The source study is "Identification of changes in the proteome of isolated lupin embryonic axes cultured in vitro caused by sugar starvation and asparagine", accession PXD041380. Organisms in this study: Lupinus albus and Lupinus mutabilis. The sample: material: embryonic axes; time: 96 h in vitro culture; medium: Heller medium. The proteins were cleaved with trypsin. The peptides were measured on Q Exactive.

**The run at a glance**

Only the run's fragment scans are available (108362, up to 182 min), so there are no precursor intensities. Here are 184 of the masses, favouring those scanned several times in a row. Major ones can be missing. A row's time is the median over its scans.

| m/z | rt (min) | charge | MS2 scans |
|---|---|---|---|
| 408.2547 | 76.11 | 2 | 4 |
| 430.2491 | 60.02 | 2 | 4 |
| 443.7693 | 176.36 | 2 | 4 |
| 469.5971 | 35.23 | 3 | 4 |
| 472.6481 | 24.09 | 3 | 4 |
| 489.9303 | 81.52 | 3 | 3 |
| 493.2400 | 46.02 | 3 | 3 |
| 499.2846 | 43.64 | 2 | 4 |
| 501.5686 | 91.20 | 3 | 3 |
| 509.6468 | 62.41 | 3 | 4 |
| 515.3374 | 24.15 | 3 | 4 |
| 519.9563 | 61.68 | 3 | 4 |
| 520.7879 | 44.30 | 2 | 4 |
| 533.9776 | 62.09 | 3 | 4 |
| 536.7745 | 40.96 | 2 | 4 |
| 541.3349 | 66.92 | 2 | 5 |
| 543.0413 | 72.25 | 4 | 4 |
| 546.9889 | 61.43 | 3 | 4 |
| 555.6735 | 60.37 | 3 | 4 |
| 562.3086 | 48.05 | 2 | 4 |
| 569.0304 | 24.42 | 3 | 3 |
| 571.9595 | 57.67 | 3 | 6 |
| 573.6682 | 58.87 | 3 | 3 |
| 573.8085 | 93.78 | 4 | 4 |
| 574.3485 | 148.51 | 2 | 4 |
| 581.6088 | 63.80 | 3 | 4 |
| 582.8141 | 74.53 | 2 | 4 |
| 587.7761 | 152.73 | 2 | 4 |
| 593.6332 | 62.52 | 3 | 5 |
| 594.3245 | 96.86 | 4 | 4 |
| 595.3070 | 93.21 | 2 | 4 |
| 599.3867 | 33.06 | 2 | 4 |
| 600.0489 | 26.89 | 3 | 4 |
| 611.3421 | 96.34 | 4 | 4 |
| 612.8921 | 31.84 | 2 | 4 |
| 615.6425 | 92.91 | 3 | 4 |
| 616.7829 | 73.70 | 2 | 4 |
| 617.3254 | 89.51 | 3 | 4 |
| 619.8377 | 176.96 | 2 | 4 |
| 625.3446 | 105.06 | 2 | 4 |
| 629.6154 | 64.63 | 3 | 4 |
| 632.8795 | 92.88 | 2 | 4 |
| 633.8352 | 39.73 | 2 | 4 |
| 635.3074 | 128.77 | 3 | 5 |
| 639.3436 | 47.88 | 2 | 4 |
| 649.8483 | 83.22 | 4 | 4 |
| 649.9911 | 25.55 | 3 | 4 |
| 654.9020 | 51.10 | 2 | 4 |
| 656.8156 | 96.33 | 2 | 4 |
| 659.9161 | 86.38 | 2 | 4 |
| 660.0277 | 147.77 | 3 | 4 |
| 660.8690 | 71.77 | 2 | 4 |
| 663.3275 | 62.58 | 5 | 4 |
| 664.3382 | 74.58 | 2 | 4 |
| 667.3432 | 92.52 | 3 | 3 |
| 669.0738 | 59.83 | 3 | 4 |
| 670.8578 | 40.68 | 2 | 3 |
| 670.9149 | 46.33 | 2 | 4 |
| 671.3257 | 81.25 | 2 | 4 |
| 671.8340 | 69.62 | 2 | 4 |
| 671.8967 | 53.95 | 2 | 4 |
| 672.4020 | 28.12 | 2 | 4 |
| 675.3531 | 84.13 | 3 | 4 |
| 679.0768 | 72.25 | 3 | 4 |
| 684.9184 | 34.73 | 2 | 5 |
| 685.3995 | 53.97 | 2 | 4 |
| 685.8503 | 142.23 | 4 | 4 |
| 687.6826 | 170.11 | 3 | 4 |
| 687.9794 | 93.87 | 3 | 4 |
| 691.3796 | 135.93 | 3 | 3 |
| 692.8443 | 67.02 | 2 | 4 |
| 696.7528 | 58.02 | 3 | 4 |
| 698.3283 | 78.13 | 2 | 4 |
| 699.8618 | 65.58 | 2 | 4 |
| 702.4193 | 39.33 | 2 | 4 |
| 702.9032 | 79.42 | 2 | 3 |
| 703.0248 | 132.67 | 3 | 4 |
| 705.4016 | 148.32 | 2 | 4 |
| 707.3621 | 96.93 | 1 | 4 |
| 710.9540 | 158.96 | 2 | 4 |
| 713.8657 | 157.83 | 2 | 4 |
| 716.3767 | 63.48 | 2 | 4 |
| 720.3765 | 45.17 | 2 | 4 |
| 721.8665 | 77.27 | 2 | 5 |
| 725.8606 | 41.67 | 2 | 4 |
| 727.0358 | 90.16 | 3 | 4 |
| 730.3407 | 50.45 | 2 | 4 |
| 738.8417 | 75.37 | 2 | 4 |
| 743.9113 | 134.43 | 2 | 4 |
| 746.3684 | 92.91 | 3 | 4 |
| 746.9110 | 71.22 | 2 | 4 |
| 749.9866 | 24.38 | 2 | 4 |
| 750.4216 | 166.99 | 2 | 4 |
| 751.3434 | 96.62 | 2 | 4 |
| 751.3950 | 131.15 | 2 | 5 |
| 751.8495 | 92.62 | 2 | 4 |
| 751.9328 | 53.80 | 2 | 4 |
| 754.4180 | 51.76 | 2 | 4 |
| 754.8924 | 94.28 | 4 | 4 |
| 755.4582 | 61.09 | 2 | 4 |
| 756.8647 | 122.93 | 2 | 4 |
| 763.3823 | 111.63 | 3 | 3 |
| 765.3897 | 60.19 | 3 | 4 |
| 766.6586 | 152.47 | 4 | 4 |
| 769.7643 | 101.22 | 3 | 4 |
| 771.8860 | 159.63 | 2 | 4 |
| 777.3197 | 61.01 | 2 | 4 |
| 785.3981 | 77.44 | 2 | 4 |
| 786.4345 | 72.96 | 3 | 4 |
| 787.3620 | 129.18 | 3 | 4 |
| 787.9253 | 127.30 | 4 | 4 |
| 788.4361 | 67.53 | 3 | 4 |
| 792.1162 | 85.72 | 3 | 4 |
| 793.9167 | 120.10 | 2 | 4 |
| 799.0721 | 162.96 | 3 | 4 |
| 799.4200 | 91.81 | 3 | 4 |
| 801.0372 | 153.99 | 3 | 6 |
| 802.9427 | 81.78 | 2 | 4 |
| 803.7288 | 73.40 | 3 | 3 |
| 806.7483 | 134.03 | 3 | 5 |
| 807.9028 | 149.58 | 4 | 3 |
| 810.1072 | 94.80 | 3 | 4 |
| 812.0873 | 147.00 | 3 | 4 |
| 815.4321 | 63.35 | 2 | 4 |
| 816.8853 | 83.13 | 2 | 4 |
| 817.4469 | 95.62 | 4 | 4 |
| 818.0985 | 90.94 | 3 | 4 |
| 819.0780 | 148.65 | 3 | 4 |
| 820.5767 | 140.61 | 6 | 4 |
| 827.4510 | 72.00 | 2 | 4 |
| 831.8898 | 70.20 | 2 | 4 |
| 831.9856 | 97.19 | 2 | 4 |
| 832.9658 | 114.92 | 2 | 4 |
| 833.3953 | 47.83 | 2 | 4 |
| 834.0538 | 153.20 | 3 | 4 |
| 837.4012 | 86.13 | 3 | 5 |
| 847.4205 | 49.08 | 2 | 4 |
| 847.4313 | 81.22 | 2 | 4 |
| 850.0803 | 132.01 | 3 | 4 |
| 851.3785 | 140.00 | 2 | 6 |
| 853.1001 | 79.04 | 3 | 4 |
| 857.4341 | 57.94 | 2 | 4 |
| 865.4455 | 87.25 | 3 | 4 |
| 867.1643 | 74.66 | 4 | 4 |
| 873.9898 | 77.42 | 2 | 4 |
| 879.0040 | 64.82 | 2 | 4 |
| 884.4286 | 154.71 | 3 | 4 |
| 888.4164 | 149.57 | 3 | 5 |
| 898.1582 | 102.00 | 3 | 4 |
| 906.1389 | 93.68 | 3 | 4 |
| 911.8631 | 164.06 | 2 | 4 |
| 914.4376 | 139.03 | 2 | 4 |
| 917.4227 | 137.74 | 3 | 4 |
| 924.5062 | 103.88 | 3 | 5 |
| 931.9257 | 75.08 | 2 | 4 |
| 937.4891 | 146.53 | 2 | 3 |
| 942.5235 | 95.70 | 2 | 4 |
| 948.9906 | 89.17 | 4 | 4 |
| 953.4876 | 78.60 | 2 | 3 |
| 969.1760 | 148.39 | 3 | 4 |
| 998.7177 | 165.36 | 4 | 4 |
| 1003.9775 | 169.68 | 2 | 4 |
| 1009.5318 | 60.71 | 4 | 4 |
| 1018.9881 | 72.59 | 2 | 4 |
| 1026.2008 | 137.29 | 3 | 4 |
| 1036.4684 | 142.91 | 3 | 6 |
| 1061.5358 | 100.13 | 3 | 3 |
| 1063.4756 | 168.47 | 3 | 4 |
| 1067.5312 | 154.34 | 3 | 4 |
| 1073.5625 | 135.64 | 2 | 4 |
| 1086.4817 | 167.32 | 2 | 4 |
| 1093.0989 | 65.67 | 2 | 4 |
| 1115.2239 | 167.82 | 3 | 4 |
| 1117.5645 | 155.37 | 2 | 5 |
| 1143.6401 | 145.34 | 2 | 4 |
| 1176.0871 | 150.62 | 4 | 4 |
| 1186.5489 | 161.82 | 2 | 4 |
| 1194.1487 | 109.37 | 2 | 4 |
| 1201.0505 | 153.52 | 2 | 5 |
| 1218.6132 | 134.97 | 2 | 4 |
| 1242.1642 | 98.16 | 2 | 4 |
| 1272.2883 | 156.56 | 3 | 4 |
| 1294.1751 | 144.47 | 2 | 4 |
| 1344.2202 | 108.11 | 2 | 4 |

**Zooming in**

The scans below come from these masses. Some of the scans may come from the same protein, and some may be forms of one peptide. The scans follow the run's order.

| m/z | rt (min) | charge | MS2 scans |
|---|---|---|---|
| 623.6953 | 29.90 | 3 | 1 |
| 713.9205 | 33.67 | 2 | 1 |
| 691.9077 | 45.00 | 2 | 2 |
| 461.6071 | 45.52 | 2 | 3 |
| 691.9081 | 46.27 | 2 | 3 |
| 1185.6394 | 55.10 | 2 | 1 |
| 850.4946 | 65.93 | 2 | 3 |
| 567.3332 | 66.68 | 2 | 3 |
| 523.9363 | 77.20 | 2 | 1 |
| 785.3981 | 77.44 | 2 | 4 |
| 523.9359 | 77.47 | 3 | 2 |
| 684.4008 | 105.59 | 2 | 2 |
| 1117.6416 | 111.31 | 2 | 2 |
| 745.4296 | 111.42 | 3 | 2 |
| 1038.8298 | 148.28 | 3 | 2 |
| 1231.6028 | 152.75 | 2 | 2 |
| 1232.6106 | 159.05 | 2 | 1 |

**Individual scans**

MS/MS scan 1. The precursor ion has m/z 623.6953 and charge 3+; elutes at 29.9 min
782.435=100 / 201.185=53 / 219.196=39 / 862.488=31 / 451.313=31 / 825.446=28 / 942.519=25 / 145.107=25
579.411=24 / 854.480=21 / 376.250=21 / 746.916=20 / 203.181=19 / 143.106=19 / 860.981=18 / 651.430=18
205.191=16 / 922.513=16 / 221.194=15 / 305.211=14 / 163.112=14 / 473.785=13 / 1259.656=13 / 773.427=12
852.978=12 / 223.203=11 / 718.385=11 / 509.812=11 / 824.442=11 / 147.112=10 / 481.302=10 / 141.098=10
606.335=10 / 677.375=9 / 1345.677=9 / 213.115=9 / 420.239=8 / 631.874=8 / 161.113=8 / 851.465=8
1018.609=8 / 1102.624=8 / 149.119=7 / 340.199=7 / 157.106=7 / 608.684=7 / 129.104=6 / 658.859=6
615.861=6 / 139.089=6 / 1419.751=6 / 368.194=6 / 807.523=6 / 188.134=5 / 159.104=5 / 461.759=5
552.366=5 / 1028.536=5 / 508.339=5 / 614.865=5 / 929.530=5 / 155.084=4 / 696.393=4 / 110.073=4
Candidate: [+304.2054]-ATEALRPGSETK[+304.2054] via the M+1 peak (near certain)
Labelled peaks: intact tag = 305.211, b1 = 376.250, y1 = 451.313, y6^2+ = 461.759, b6^2+ = 473.785, y2 = 552.366, b3 = 606.335, y9^2+ = 631.874, b10^2+ = 658.859, b4 = 677.375, y10^2+ = 696.393, y11^2+ = 746.916, y6 = 922.513, b6-NH3 = 929.530

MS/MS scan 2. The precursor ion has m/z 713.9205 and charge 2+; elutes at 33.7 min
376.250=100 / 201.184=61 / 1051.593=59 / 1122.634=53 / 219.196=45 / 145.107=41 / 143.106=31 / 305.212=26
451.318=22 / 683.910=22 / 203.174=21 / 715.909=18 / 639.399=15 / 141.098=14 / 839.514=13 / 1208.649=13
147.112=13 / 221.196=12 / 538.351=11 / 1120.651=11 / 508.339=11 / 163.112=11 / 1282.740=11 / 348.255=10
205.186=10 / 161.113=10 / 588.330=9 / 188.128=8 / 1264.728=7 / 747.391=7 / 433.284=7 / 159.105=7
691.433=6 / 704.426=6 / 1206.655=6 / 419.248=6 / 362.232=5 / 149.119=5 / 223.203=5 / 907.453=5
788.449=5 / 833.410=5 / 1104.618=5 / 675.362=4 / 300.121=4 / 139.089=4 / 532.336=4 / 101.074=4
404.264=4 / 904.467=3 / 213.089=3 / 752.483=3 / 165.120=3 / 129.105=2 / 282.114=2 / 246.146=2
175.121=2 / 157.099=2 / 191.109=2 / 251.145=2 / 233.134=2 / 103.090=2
Candidate: [+304.2054]-APDSITSK[+304.2054] (near certain)
Labelled peaks: internal PDS = 300.121, intact tag = 305.212, a1 = 348.255, b1 = 376.250, y1 = 451.318, y2 = 538.351, b3 = 588.330, y3 = 639.399, b4 = 675.362, y4 = 752.483, b5 = 788.449, y5 = 839.514, y7 = 1051.593

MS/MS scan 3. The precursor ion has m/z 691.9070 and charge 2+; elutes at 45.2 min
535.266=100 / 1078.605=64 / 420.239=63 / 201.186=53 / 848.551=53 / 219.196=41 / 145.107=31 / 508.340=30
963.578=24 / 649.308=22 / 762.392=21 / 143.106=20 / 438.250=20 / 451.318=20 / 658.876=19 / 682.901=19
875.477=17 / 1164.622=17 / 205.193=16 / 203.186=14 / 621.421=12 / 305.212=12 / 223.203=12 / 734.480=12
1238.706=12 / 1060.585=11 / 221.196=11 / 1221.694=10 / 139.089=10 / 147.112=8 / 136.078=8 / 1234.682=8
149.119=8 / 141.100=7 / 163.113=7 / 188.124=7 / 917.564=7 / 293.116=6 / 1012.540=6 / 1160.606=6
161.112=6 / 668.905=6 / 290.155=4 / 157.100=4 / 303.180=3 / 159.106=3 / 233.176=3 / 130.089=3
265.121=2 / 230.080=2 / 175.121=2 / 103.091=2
Candidate: [+304.2054]-DDNIIGK[+304.2054] (near certain)
Labelled peaks: intact tag = 305.212, b1 = 420.239, y1 = 451.318, y2 = 508.340, b2 = 535.266, y3 = 621.421, b3 = 649.308, p-H2O^2+ = 682.901, b4 = 762.392, y5 = 848.551, b5 = 875.477, y6 = 963.578

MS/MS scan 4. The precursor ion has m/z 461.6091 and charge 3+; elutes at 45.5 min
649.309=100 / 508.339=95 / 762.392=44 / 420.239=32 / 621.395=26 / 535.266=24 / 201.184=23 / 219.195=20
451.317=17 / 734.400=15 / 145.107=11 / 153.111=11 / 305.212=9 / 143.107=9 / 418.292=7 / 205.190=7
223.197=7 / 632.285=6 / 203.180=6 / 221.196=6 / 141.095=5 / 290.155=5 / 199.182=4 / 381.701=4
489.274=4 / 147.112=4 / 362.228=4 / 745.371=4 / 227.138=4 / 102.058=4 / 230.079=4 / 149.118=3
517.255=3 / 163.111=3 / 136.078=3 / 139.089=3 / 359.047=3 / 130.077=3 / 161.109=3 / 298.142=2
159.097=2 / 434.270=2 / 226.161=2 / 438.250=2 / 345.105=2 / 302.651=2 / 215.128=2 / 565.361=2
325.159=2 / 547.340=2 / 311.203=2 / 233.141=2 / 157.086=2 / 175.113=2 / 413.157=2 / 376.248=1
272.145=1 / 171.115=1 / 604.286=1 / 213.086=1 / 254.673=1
Same neutral mass as scan 3, at another charge and at about the same time. The peaks in common include scan 3's b1, b2, b3, b4, y1 and y2.
Candidate: [+304.2054]-DDNIIGK[+304.2054] (near certain)
Labelled peaks: y1^2+ = 226.161, y2^2+ = 254.673, intact tag = 305.212, b1 = 420.239, y1 = 451.317, y2 = 508.339, b2-H2O = 517.255, b2 = 535.266, b3-NH3 = 632.285, b3 = 649.309, a4 = 734.400, b4-NH3 = 745.371, b4 = 762.392

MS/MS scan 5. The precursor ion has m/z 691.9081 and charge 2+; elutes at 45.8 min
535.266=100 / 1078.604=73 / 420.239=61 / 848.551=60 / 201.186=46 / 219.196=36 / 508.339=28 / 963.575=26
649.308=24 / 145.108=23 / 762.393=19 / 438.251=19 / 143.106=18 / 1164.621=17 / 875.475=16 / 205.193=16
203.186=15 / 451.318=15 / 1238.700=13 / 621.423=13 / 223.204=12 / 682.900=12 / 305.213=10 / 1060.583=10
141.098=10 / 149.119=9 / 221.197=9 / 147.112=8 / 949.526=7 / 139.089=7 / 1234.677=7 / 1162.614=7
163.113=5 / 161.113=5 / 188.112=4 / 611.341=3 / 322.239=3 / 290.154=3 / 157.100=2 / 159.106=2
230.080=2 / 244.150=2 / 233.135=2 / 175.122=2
The same precursor as scan 3. Shared peaks include scan 3's b3, b4, b5, y1, y2, y3, y5 and y6.
Candidate: [+304.2054]-DDNIIGK[+304.2054] (near certain)
Labelled peaks: intact tag = 305.213, b1 = 420.239, y1 = 451.318, y2 = 508.339, b2 = 535.266, y3 = 621.423, b3 = 649.308, p-H2O^2+ = 682.900, b4 = 762.393, y5 = 848.551, b5 = 875.475, y6 = 963.575

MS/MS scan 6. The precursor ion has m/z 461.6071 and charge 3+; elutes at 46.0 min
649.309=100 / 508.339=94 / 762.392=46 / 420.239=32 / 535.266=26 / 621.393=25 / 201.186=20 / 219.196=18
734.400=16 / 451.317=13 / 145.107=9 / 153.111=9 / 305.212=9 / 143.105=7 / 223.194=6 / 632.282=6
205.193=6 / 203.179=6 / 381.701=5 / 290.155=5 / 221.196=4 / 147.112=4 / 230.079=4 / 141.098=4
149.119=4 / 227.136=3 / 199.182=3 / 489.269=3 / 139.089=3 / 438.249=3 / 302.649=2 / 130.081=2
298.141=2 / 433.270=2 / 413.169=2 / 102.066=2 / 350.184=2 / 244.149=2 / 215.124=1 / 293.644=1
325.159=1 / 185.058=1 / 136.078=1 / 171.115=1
Same neutral mass as scan 3, at another charge. The peaks in common include that scan's b1, b2, b3, b4, y1 and y2.
Candidate: [+304.2054]-DDNIIGK[+304.2054] (near certain)
Labelled peaks: intact tag = 305.212, b1 = 420.239, y1 = 451.317, y2 = 508.339, b2 = 535.266, b3-NH3 = 632.282, b3 = 649.309, a4 = 734.400, b4 = 762.392

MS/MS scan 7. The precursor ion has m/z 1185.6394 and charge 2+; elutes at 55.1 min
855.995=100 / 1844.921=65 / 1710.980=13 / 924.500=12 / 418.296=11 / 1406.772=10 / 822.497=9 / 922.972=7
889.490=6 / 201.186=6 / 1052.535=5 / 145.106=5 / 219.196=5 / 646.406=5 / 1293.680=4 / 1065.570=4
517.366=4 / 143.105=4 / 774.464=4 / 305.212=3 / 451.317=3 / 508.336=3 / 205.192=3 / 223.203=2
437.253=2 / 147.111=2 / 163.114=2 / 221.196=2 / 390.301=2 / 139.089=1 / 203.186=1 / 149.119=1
Candidate: unidentified

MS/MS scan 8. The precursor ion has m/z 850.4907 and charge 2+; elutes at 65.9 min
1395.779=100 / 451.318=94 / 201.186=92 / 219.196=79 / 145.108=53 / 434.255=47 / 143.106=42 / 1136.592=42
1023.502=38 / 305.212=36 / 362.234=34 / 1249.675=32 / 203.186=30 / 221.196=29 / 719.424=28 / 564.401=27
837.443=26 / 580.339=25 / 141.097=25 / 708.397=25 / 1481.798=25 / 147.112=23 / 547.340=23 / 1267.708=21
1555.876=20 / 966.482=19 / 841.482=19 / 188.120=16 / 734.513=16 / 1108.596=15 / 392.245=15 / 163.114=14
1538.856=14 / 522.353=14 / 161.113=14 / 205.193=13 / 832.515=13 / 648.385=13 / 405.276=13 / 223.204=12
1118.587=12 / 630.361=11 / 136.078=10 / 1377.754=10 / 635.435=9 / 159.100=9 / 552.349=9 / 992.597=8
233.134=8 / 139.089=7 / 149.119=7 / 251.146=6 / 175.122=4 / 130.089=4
Candidate: [+304.2054]-GAFQEEGIIK[+304.2054] (near certain)
Labelled peaks: intact tag = 305.212, b1 = 362.234, a2 = 405.276, y1 = 451.318, a3 = 552.349, y2 = 564.401, b3 = 580.339, b4 = 708.397, y4 = 734.513, b5 = 837.443, p-H2O^2+ = 841.482, b6 = 966.482, y6 = 992.597, b7 = 1023.502, a8 = 1108.596, b8-H2O = 1118.587, b8 = 1136.592, b9 = 1249.675, y8 = 1267.708

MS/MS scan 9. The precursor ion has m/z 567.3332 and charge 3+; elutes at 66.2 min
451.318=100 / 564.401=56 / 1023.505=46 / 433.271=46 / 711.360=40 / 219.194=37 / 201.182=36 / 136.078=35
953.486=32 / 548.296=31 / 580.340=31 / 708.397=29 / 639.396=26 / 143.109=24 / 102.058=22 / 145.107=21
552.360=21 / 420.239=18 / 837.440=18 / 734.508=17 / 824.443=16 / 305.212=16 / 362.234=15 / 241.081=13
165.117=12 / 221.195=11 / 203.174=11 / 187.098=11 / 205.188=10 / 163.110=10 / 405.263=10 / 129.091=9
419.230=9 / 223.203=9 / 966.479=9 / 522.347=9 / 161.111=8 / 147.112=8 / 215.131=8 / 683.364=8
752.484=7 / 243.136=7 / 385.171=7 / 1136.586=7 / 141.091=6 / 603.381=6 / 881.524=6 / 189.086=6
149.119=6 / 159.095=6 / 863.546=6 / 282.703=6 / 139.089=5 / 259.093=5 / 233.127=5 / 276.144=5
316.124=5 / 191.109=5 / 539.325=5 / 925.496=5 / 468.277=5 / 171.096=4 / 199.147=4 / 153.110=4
The same neutral mass as scan 8, in a different charge state and at about the same time. Recurring here: scan 8's b4, b5, b6, b7, b8, y1, y2 and y4.
Candidate: [+304.2054]-GAFQEEGIIK[+304.2054] (near certain)
Labelled peaks: y2^2+ = 282.703, intact tag = 305.212, b1 = 362.234, b2 = 433.271, y1 = 451.318, y2 = 564.401, b3 = 580.340, b4 = 708.397, y4 = 734.508, b5 = 837.440, y5 = 863.546, b6 = 966.479, b7 = 1023.505, b8 = 1136.586

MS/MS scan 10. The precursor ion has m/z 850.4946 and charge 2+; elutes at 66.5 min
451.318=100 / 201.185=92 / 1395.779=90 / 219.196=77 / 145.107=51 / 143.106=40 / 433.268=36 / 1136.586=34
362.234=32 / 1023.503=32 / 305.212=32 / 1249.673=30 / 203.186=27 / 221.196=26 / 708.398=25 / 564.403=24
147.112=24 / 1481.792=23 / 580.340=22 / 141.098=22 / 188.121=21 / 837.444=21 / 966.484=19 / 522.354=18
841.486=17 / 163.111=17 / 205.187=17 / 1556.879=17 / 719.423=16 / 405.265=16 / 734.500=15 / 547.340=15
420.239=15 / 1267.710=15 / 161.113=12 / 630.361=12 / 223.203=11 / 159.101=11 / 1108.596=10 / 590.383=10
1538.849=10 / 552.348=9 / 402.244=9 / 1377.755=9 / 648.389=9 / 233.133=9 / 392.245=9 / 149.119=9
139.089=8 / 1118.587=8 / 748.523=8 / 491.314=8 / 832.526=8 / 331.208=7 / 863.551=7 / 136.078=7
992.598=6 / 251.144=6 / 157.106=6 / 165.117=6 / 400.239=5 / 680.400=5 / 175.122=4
The same neutral mass as scan 9, at another charge and at about the same time. Shared peaks include scan 9's b4, b5, b6, b7, b8, y1, y2 and y5.
Candidate: [+304.2054]-GAFQEEGIIK[+304.2054] (near certain)
Labelled peaks: intact tag = 305.212, b1 = 362.234, b2 = 433.268, y1 = 451.318, a3 = 552.348, y2 = 564.403, b3 = 580.340, a4 = 680.400, b4 = 708.398, b5 = 837.444, p-H2O^2+ = 841.486, y5 = 863.551, b6 = 966.484, y6 = 992.598, b7 = 1023.503, a8 = 1108.596, b8-H2O = 1118.587, b8 = 1136.586, b9 = 1249.673, y8 = 1267.710

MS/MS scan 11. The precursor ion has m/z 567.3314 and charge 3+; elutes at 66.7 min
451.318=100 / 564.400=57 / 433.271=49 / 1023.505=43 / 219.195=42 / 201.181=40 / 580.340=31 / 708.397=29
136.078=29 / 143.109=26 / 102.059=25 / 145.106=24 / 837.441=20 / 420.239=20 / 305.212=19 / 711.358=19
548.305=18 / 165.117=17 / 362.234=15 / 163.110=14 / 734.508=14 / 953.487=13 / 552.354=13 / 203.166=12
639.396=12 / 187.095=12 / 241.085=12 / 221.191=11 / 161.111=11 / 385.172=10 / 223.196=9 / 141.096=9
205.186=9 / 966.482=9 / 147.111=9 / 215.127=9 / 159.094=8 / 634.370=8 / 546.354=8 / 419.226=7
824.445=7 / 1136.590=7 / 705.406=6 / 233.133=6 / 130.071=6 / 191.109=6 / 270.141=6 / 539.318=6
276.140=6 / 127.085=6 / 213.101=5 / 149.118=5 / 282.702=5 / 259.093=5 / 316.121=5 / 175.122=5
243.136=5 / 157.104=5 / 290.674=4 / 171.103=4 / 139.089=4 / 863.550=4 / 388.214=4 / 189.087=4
The same neutral mass as scan 10, at another charge and at about the same time. Recurring here: scan 10's b4, b5, b6, b7, b8, y1, y2 and y5.
Candidate: [+304.2054]-GAFQEEGIIK[+304.2054] (near certain)
Labelled peaks: internal EE = 259.093, y2^2+ = 282.702, intact tag = 305.212, b1 = 362.234, b2 = 433.271, y1 = 451.318, y2 = 564.400, b3 = 580.340, b4 = 708.397, y4 = 734.508, b5 = 837.441, y5 = 863.550, b6 = 966.482, b7 = 1023.505, b8 = 1136.590

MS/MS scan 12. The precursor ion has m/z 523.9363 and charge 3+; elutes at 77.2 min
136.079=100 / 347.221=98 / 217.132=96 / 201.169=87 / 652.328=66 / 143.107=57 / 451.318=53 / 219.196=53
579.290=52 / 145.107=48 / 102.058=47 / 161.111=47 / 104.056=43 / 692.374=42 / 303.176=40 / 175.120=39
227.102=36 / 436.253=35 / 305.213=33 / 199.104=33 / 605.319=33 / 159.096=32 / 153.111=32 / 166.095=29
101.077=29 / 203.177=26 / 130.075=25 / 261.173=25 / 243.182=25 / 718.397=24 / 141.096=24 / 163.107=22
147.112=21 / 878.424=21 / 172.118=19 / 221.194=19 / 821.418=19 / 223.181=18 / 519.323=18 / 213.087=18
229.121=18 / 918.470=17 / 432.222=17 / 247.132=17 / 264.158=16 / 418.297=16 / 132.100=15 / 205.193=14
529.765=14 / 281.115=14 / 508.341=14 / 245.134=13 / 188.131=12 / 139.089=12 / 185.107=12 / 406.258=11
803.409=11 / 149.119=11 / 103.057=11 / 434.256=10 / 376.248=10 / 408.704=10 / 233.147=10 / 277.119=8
Candidate: [+304.2054]-MTDPEIFEQR (near certain)
Labelled peaks: imm. M = 104.056, y1 = 175.120, y2 = 303.176, intact tag = 305.213, y3 = 432.222, b1 = 436.253, y4 = 579.290, b3 = 652.328, y5 = 692.374, y6-H2O = 803.409, y6 = 821.418, b5 = 878.424, y7 = 918.470

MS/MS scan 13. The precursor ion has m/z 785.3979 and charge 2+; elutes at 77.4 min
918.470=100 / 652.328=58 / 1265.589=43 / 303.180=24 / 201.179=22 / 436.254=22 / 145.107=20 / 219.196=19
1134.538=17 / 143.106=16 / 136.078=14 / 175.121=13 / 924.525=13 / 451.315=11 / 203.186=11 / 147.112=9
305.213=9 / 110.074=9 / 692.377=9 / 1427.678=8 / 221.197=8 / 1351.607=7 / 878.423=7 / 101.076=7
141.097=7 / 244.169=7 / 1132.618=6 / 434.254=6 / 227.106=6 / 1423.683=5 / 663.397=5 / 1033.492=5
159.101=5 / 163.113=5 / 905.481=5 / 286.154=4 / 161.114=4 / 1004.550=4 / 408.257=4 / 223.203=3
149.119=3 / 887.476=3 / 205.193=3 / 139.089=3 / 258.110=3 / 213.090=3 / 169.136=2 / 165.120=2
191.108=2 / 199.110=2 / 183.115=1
The same neutral mass as scan 12, at another charge and at about the same time. Recurring here: that scan's b1, b3, b5, y1, y2, y5 and y7.
Candidate: [+304.2054]-MTDPEIFEQR (near certain)
Labelled peaks: y1 = 175.121, internal EQ = 258.110, y2-NH3 = 286.154, y2 = 303.180, intact tag = 305.213, a1 = 408.257, b1 = 436.254, b3 = 652.328, y5 = 692.377, b5 = 878.423, y7 = 918.470, y8 = 1033.492, y9 = 1134.538

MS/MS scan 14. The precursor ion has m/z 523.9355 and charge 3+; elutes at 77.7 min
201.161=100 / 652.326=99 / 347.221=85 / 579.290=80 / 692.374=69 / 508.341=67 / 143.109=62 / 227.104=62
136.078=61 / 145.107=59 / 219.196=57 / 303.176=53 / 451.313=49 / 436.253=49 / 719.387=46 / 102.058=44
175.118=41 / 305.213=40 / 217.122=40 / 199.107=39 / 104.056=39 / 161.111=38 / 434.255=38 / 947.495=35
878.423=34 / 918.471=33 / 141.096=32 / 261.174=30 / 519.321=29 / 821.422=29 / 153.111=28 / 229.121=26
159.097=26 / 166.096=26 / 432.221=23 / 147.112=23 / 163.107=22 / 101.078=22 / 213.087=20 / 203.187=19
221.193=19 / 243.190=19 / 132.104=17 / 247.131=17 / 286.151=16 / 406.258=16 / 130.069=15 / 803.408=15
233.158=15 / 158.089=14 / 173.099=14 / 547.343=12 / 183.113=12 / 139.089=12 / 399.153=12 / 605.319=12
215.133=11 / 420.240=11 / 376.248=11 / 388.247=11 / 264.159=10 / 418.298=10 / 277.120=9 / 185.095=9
Same precursor as scan 12. The peaks in common include scan 12's b5, y1, y2, y3, y4, y5, y6 and y7.
Candidate: [+304.2054]-MTDPEIFEQR (near certain)
Labelled peaks: y1 = 175.118, y2-NH3 = 286.151, y2 = 303.176, intact tag = 305.213, y3 = 432.221, b1 = 436.253, y4 = 579.290, b3 = 652.326, y5 = 692.374, y6-H2O = 803.408, y6 = 821.422, b5 = 878.423, y7 = 918.471

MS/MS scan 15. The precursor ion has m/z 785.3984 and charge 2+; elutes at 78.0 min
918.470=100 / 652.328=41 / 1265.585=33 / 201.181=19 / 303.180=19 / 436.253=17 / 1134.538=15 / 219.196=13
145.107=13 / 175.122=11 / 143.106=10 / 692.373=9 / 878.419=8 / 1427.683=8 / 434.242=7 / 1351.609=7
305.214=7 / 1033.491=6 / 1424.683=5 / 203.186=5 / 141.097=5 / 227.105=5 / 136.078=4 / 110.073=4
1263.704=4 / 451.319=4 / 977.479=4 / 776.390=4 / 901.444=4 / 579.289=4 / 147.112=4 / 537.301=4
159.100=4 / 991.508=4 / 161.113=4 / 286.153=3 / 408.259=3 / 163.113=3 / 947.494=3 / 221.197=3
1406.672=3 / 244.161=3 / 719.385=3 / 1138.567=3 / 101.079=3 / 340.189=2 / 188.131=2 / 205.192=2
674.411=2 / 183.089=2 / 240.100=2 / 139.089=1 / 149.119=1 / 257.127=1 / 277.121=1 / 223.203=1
The same precursor as scan 13. Shared peaks include scan 13's b3, b5, y1, y2, y5, y7, y8 and y9.
Candidate: [+304.2054]-MTDPEIFEQR (near certain)
Labelled peaks: y1 = 175.122, internal PE = 227.105, internal FE = 277.121, y2-NH3 = 286.153, y2 = 303.180, intact tag = 305.214, internal PEI = 340.189, a1 = 408.259, b1 = 436.253, b2 = 537.301, y4 = 579.289, b3 = 652.328, y5 = 692.373, p-H2O^2+ = 776.390, b5 = 878.419, y7-NH3 = 901.444, y7 = 918.470, b6 = 991.508, y8 = 1033.491, y9 = 1134.538, b7 = 1138.567

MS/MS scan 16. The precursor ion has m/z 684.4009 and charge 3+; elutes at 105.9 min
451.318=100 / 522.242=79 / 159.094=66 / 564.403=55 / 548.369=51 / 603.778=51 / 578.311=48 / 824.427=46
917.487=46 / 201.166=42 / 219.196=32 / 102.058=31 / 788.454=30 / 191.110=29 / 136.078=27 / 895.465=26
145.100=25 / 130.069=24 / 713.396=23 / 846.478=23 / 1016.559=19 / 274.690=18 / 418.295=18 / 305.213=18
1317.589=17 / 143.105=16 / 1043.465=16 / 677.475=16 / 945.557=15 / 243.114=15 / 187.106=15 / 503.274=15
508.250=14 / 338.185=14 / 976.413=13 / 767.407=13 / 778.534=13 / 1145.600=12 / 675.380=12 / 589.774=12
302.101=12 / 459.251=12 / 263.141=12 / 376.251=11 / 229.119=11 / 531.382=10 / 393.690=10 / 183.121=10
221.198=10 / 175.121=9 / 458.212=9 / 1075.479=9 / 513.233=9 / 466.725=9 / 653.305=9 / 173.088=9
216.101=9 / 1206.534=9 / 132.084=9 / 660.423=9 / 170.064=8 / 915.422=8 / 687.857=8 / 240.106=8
Candidate: [+304.2054]-ASDPLEVEQTLLK[+304.2054] (near certain)
Labelled peaks: intact tag = 305.213, b1 = 376.251, y1 = 451.318, y2 = 564.403, b3 = 578.311, y4 = 778.534, b5 = 788.454, b6 = 917.487, b7 = 1016.559, b8 = 1145.600

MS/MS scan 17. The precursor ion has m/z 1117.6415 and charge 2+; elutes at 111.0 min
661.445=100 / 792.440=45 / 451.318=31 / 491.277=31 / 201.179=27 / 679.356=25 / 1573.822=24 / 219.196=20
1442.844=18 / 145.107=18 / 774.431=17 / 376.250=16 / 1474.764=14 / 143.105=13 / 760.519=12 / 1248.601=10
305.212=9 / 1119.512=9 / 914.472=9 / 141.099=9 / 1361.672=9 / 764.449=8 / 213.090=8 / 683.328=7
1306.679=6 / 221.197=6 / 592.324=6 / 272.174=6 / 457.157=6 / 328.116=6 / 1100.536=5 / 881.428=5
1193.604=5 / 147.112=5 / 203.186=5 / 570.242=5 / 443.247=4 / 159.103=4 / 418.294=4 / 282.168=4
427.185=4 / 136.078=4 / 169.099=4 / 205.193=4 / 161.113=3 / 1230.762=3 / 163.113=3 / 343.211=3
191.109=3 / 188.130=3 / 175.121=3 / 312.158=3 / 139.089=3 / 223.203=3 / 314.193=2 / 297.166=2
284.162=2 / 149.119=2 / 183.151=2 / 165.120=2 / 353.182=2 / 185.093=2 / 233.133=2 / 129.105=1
Candidate: [+304.2054]-ADTSIPDDELLVPLK[+304.2054] (near certain)
Labelled peaks: intact tag = 305.212, internal PDD = 328.116, b1 = 376.250, y1 = 451.318, internal PDDE = 457.157, b2 = 491.277, internal PDDEL = 570.242, b3 = 592.324, b4 = 679.356, internal PDDELL = 683.328, y4 = 760.519, a5 = 764.449, b5-H2O = 774.431, b5 = 792.440, y8 = 1230.762, b9 = 1248.601, b10 = 1361.672, y10 = 1442.844, b11 = 1474.764, b12 = 1573.822

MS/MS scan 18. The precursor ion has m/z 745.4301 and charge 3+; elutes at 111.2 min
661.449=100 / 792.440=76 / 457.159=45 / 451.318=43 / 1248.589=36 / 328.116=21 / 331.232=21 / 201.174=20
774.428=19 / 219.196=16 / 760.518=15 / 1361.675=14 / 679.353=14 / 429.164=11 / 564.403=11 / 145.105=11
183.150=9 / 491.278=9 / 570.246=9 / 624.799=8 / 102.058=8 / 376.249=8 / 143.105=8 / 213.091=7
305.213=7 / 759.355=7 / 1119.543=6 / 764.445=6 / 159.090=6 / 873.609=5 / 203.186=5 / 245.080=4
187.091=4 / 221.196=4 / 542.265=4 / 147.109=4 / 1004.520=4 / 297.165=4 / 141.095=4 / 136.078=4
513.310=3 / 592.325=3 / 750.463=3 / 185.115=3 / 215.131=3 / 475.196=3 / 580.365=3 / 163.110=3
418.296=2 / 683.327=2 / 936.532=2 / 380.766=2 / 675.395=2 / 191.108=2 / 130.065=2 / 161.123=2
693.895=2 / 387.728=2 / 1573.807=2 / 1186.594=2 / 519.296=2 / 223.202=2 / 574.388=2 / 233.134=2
The same neutral mass as scan 17, in a different charge state and at about the same time. The peaks in common include scan 17's b2, b3, b4, b5, b9, b10, y1 and y4.
Candidate: [+304.2054]-ADTSIPDDELLVPLK[+304.2054] (near certain)
Labelled peaks: intact tag = 305.213, internal PDD = 328.116, y3^2+ = 331.232, b1 = 376.249, y4^2+ = 380.766, y1 = 451.318, internal PDDE = 457.159, b2 = 491.278, y2 = 564.403, b3 = 592.325, y3 = 661.449, b4 = 679.353, internal PDDELL = 683.327, y4 = 760.518, a5 = 764.445, b5-H2O = 774.428, b5 = 792.440, y5 = 873.609, b7 = 1004.520, b8 = 1119.543, b9 = 1248.589, b10 = 1361.675

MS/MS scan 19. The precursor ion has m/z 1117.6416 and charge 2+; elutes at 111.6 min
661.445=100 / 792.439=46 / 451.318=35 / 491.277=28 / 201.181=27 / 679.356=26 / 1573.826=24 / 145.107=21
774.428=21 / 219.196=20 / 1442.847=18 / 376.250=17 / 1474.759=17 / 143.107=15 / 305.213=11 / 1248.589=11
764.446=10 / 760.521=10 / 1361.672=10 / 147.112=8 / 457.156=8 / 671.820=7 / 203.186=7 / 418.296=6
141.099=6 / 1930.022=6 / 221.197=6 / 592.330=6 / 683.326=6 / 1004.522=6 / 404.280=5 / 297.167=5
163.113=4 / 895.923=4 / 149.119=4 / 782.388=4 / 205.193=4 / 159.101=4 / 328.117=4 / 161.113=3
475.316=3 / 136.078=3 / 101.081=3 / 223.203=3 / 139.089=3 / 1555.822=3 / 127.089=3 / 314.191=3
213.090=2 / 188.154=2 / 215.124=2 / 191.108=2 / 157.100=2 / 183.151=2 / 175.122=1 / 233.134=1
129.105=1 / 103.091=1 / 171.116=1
Same neutral mass as scan 18, in a different charge state and at about the same time. The peaks in common include that scan's b3, b4, b5, b7, b9, b10, y1 and y4.
Candidate: [+304.2054]-ADTSIPDDELLVPLK[+304.2054] (near certain)
Labelled peaks: intact tag = 305.213, b1 = 376.250, y1 = 451.318, internal PDDE = 457.156, b2 = 491.277, b3 = 592.330, b4 = 679.356, internal PDDELL = 683.326, y4 = 760.521, a5 = 764.446, b5-H2O = 774.428, b5 = 792.439, b7 = 1004.522, b9 = 1248.589, b10 = 1361.672, y10 = 1442.847, b11 = 1474.759, b12-H2O = 1555.822, b12 = 1573.826

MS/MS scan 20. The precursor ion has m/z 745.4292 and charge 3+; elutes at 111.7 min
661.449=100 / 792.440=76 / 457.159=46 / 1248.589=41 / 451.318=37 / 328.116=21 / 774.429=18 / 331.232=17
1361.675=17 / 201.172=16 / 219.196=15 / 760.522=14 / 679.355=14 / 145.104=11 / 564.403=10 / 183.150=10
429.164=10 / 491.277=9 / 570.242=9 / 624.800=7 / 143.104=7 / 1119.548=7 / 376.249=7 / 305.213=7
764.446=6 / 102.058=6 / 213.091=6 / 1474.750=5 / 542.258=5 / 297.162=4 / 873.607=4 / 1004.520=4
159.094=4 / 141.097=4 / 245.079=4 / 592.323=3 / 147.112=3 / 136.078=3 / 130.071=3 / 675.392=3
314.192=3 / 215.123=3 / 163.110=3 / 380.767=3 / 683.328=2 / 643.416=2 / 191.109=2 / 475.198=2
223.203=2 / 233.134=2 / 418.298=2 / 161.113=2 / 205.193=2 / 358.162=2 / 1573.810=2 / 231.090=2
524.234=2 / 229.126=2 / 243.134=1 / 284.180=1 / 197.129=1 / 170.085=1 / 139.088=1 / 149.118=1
The same neutral mass as scan 17, in a different charge state. Shared peaks include that scan's b4, b5, b9, b10, b11, b12, y1 and y4.
Candidate: [+304.2054]-ADTSIPDDELLVPLK[+304.2054] (near certain)
Labelled peaks: internal VP = 197.129, internal EL = 243.134, internal DE = 245.079, intact tag = 305.213, internal PDD = 328.116, y3^2+ = 331.232, internal DEL = 358.162, b1 = 376.249, y4^2+ = 380.767, y1 = 451.318, internal PDDE = 457.159, b2 = 491.277, y2 = 564.403, internal PDDEL = 570.242, b3 = 592.323, y3 = 661.449, b4 = 679.355, internal PDDELL = 683.328, y4 = 760.522, a5 = 764.446, b5-H2O = 774.429, b5 = 792.440, y5 = 873.607, b7 = 1004.520, b8 = 1119.548, b9 = 1248.589, b10 = 1361.675, b11 = 1474.750, b12 = 1573.810

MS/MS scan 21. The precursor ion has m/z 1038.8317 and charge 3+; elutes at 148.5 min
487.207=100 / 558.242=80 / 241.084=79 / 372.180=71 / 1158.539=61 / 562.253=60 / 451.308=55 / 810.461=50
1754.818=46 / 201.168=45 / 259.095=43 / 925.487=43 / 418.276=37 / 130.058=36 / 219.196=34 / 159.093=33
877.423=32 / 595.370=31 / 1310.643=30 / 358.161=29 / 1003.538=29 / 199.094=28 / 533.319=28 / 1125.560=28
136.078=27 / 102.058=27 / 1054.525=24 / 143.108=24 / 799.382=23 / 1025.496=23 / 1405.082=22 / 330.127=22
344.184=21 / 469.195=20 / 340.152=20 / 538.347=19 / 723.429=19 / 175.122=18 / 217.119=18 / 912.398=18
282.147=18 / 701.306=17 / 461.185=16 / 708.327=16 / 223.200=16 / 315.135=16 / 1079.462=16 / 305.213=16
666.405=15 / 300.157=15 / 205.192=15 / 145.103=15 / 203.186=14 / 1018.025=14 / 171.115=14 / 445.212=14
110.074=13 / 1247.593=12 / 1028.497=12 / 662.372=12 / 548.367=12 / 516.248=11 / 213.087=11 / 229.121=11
Candidate: [+42.0106]-SELDAQIPTTFDPFAEANAEDSGAGSK[+304.2054] (near certain)
Labelled peaks: internal DP = 213.087, b2-H2O = 241.084, b2 = 259.095, internal LDA = 300.157, intact tag = 305.213, internal ELD-H2O = 340.152, a3 = 344.184, internal ELD = 358.161, b3 = 372.180, b4-H2O = 469.195, b4 = 487.207, y2 = 538.347, b5 = 558.242, internal PTTFD = 562.253, y3 = 595.370, y4 = 666.405, y5 = 723.429, b7 = 799.382, y6 = 810.461, y7 = 925.487, y8 = 1054.525, y9 = 1125.560, y20^2+ = 1158.539, y11 = 1310.643, y15 = 1754.818

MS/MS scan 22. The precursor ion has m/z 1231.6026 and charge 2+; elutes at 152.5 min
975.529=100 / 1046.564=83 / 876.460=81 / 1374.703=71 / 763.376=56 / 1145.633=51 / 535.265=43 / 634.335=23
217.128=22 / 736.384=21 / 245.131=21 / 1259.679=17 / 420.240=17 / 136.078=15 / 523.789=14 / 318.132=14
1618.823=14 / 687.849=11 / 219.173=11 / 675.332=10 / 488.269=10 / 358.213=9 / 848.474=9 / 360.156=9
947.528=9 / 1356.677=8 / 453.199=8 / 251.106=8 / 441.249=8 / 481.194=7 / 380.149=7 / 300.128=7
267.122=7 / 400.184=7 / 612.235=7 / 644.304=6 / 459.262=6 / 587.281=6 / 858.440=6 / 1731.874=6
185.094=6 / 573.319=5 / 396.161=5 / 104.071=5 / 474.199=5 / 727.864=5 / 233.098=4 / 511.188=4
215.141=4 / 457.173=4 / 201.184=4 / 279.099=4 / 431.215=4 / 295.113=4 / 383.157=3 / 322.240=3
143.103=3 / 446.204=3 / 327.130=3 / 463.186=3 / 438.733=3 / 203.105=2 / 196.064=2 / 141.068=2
Candidate: unidentified

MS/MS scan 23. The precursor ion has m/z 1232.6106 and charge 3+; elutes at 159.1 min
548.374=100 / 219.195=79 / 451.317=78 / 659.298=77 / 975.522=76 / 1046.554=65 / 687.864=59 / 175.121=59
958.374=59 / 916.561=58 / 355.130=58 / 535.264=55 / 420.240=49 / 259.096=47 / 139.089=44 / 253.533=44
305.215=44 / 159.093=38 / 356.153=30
Candidate: unidentified

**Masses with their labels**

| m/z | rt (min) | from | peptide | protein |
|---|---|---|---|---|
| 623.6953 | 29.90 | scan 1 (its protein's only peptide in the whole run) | [+304.2054]-ATEALRPGSETK[+304.2054] via the M+1 peak | Tyrosine--tRNA ligase (A0A6A5PB83) (rests on one peptide) |
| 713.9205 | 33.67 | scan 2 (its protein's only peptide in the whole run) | [+304.2054]-APDSITSK[+304.2054] | CTP synthase (A0A6A4QDZ1) (rests on one peptide) |
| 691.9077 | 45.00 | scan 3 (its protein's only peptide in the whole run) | [+304.2054]-DDNIIGK[+304.2054] | non-specific serine/threonine protein kinase (A0AAV1WSF2) (rests on one peptide) |
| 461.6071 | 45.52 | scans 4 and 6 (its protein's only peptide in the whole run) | [+304.2054]-DDNIIGK[+304.2054] | non-specific serine/threonine protein kinase (A0AAV1WSF2) (rests on one peptide) |
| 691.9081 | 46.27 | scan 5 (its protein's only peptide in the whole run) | [+304.2054]-DDNIIGK[+304.2054] | non-specific serine/threonine protein kinase (A0AAV1WSF2) (rests on one peptide) |
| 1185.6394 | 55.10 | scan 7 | unlabelled | - |
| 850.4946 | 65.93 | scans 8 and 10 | [+304.2054]-GAFQEEGIIK[+304.2054] | Putative 5-oxoprolinase (ATP-hydrolyzing) (A0A6A4QIH9) |
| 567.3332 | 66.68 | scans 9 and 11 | [+304.2054]-GAFQEEGIIK[+304.2054] | Putative 5-oxoprolinase (ATP-hydrolyzing) (A0A6A4QIH9) |
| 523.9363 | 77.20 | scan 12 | [+304.2054]-MTDPEIFEQR | Putative 5-oxoprolinase (ATP-hydrolyzing) (A0A6A4QIH9) |
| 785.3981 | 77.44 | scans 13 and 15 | [+304.2054]-MTDPEIFEQR | Putative 5-oxoprolinase (ATP-hydrolyzing) (A0A6A4QIH9) |
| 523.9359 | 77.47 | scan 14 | [+304.2054]-MTDPEIFEQR | Putative 5-oxoprolinase (ATP-hydrolyzing) (A0A6A4QIH9) |
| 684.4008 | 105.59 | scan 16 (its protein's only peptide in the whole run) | [+304.2054]-ASDPLEVEQTLLK[+304.2054] | C2 domain-containing protein (A0AAV1WC39) (rests on one peptide) |
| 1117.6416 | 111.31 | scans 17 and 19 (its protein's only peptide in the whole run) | [+304.2054]-ADTSIPDDELLVPLK[+304.2054] | Selenoprotein O (A0A6A5LNW2) (rests on one peptide) |
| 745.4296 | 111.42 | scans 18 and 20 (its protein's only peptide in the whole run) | [+304.2054]-ADTSIPDDELLVPLK[+304.2054] | Selenoprotein O (A0A6A5LNW2) (rests on one peptide) |
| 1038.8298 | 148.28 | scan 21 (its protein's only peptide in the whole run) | [+42.0106]-SELDAQIPTTFDPFAEANAEDSGAGSK[+304.2054] | SUI1 domain-containing protein (A0AAV1XLN0) (rests on one peptide) |
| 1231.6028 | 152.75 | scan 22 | unlabelled | - |
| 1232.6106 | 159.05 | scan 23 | unlabelled | - |

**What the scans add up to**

- Scans 8, 9, 10, 11, 12, 13, 14 and 15: 2 peptides of Putative 5-oxoprolinase (ATP-hydrolyzing) (Lalb_Chr05g0217681, A0A6A4QIH9, Lupinus albus). These scans cover residues 894-903 and 1115-1124 of its 1227 residues.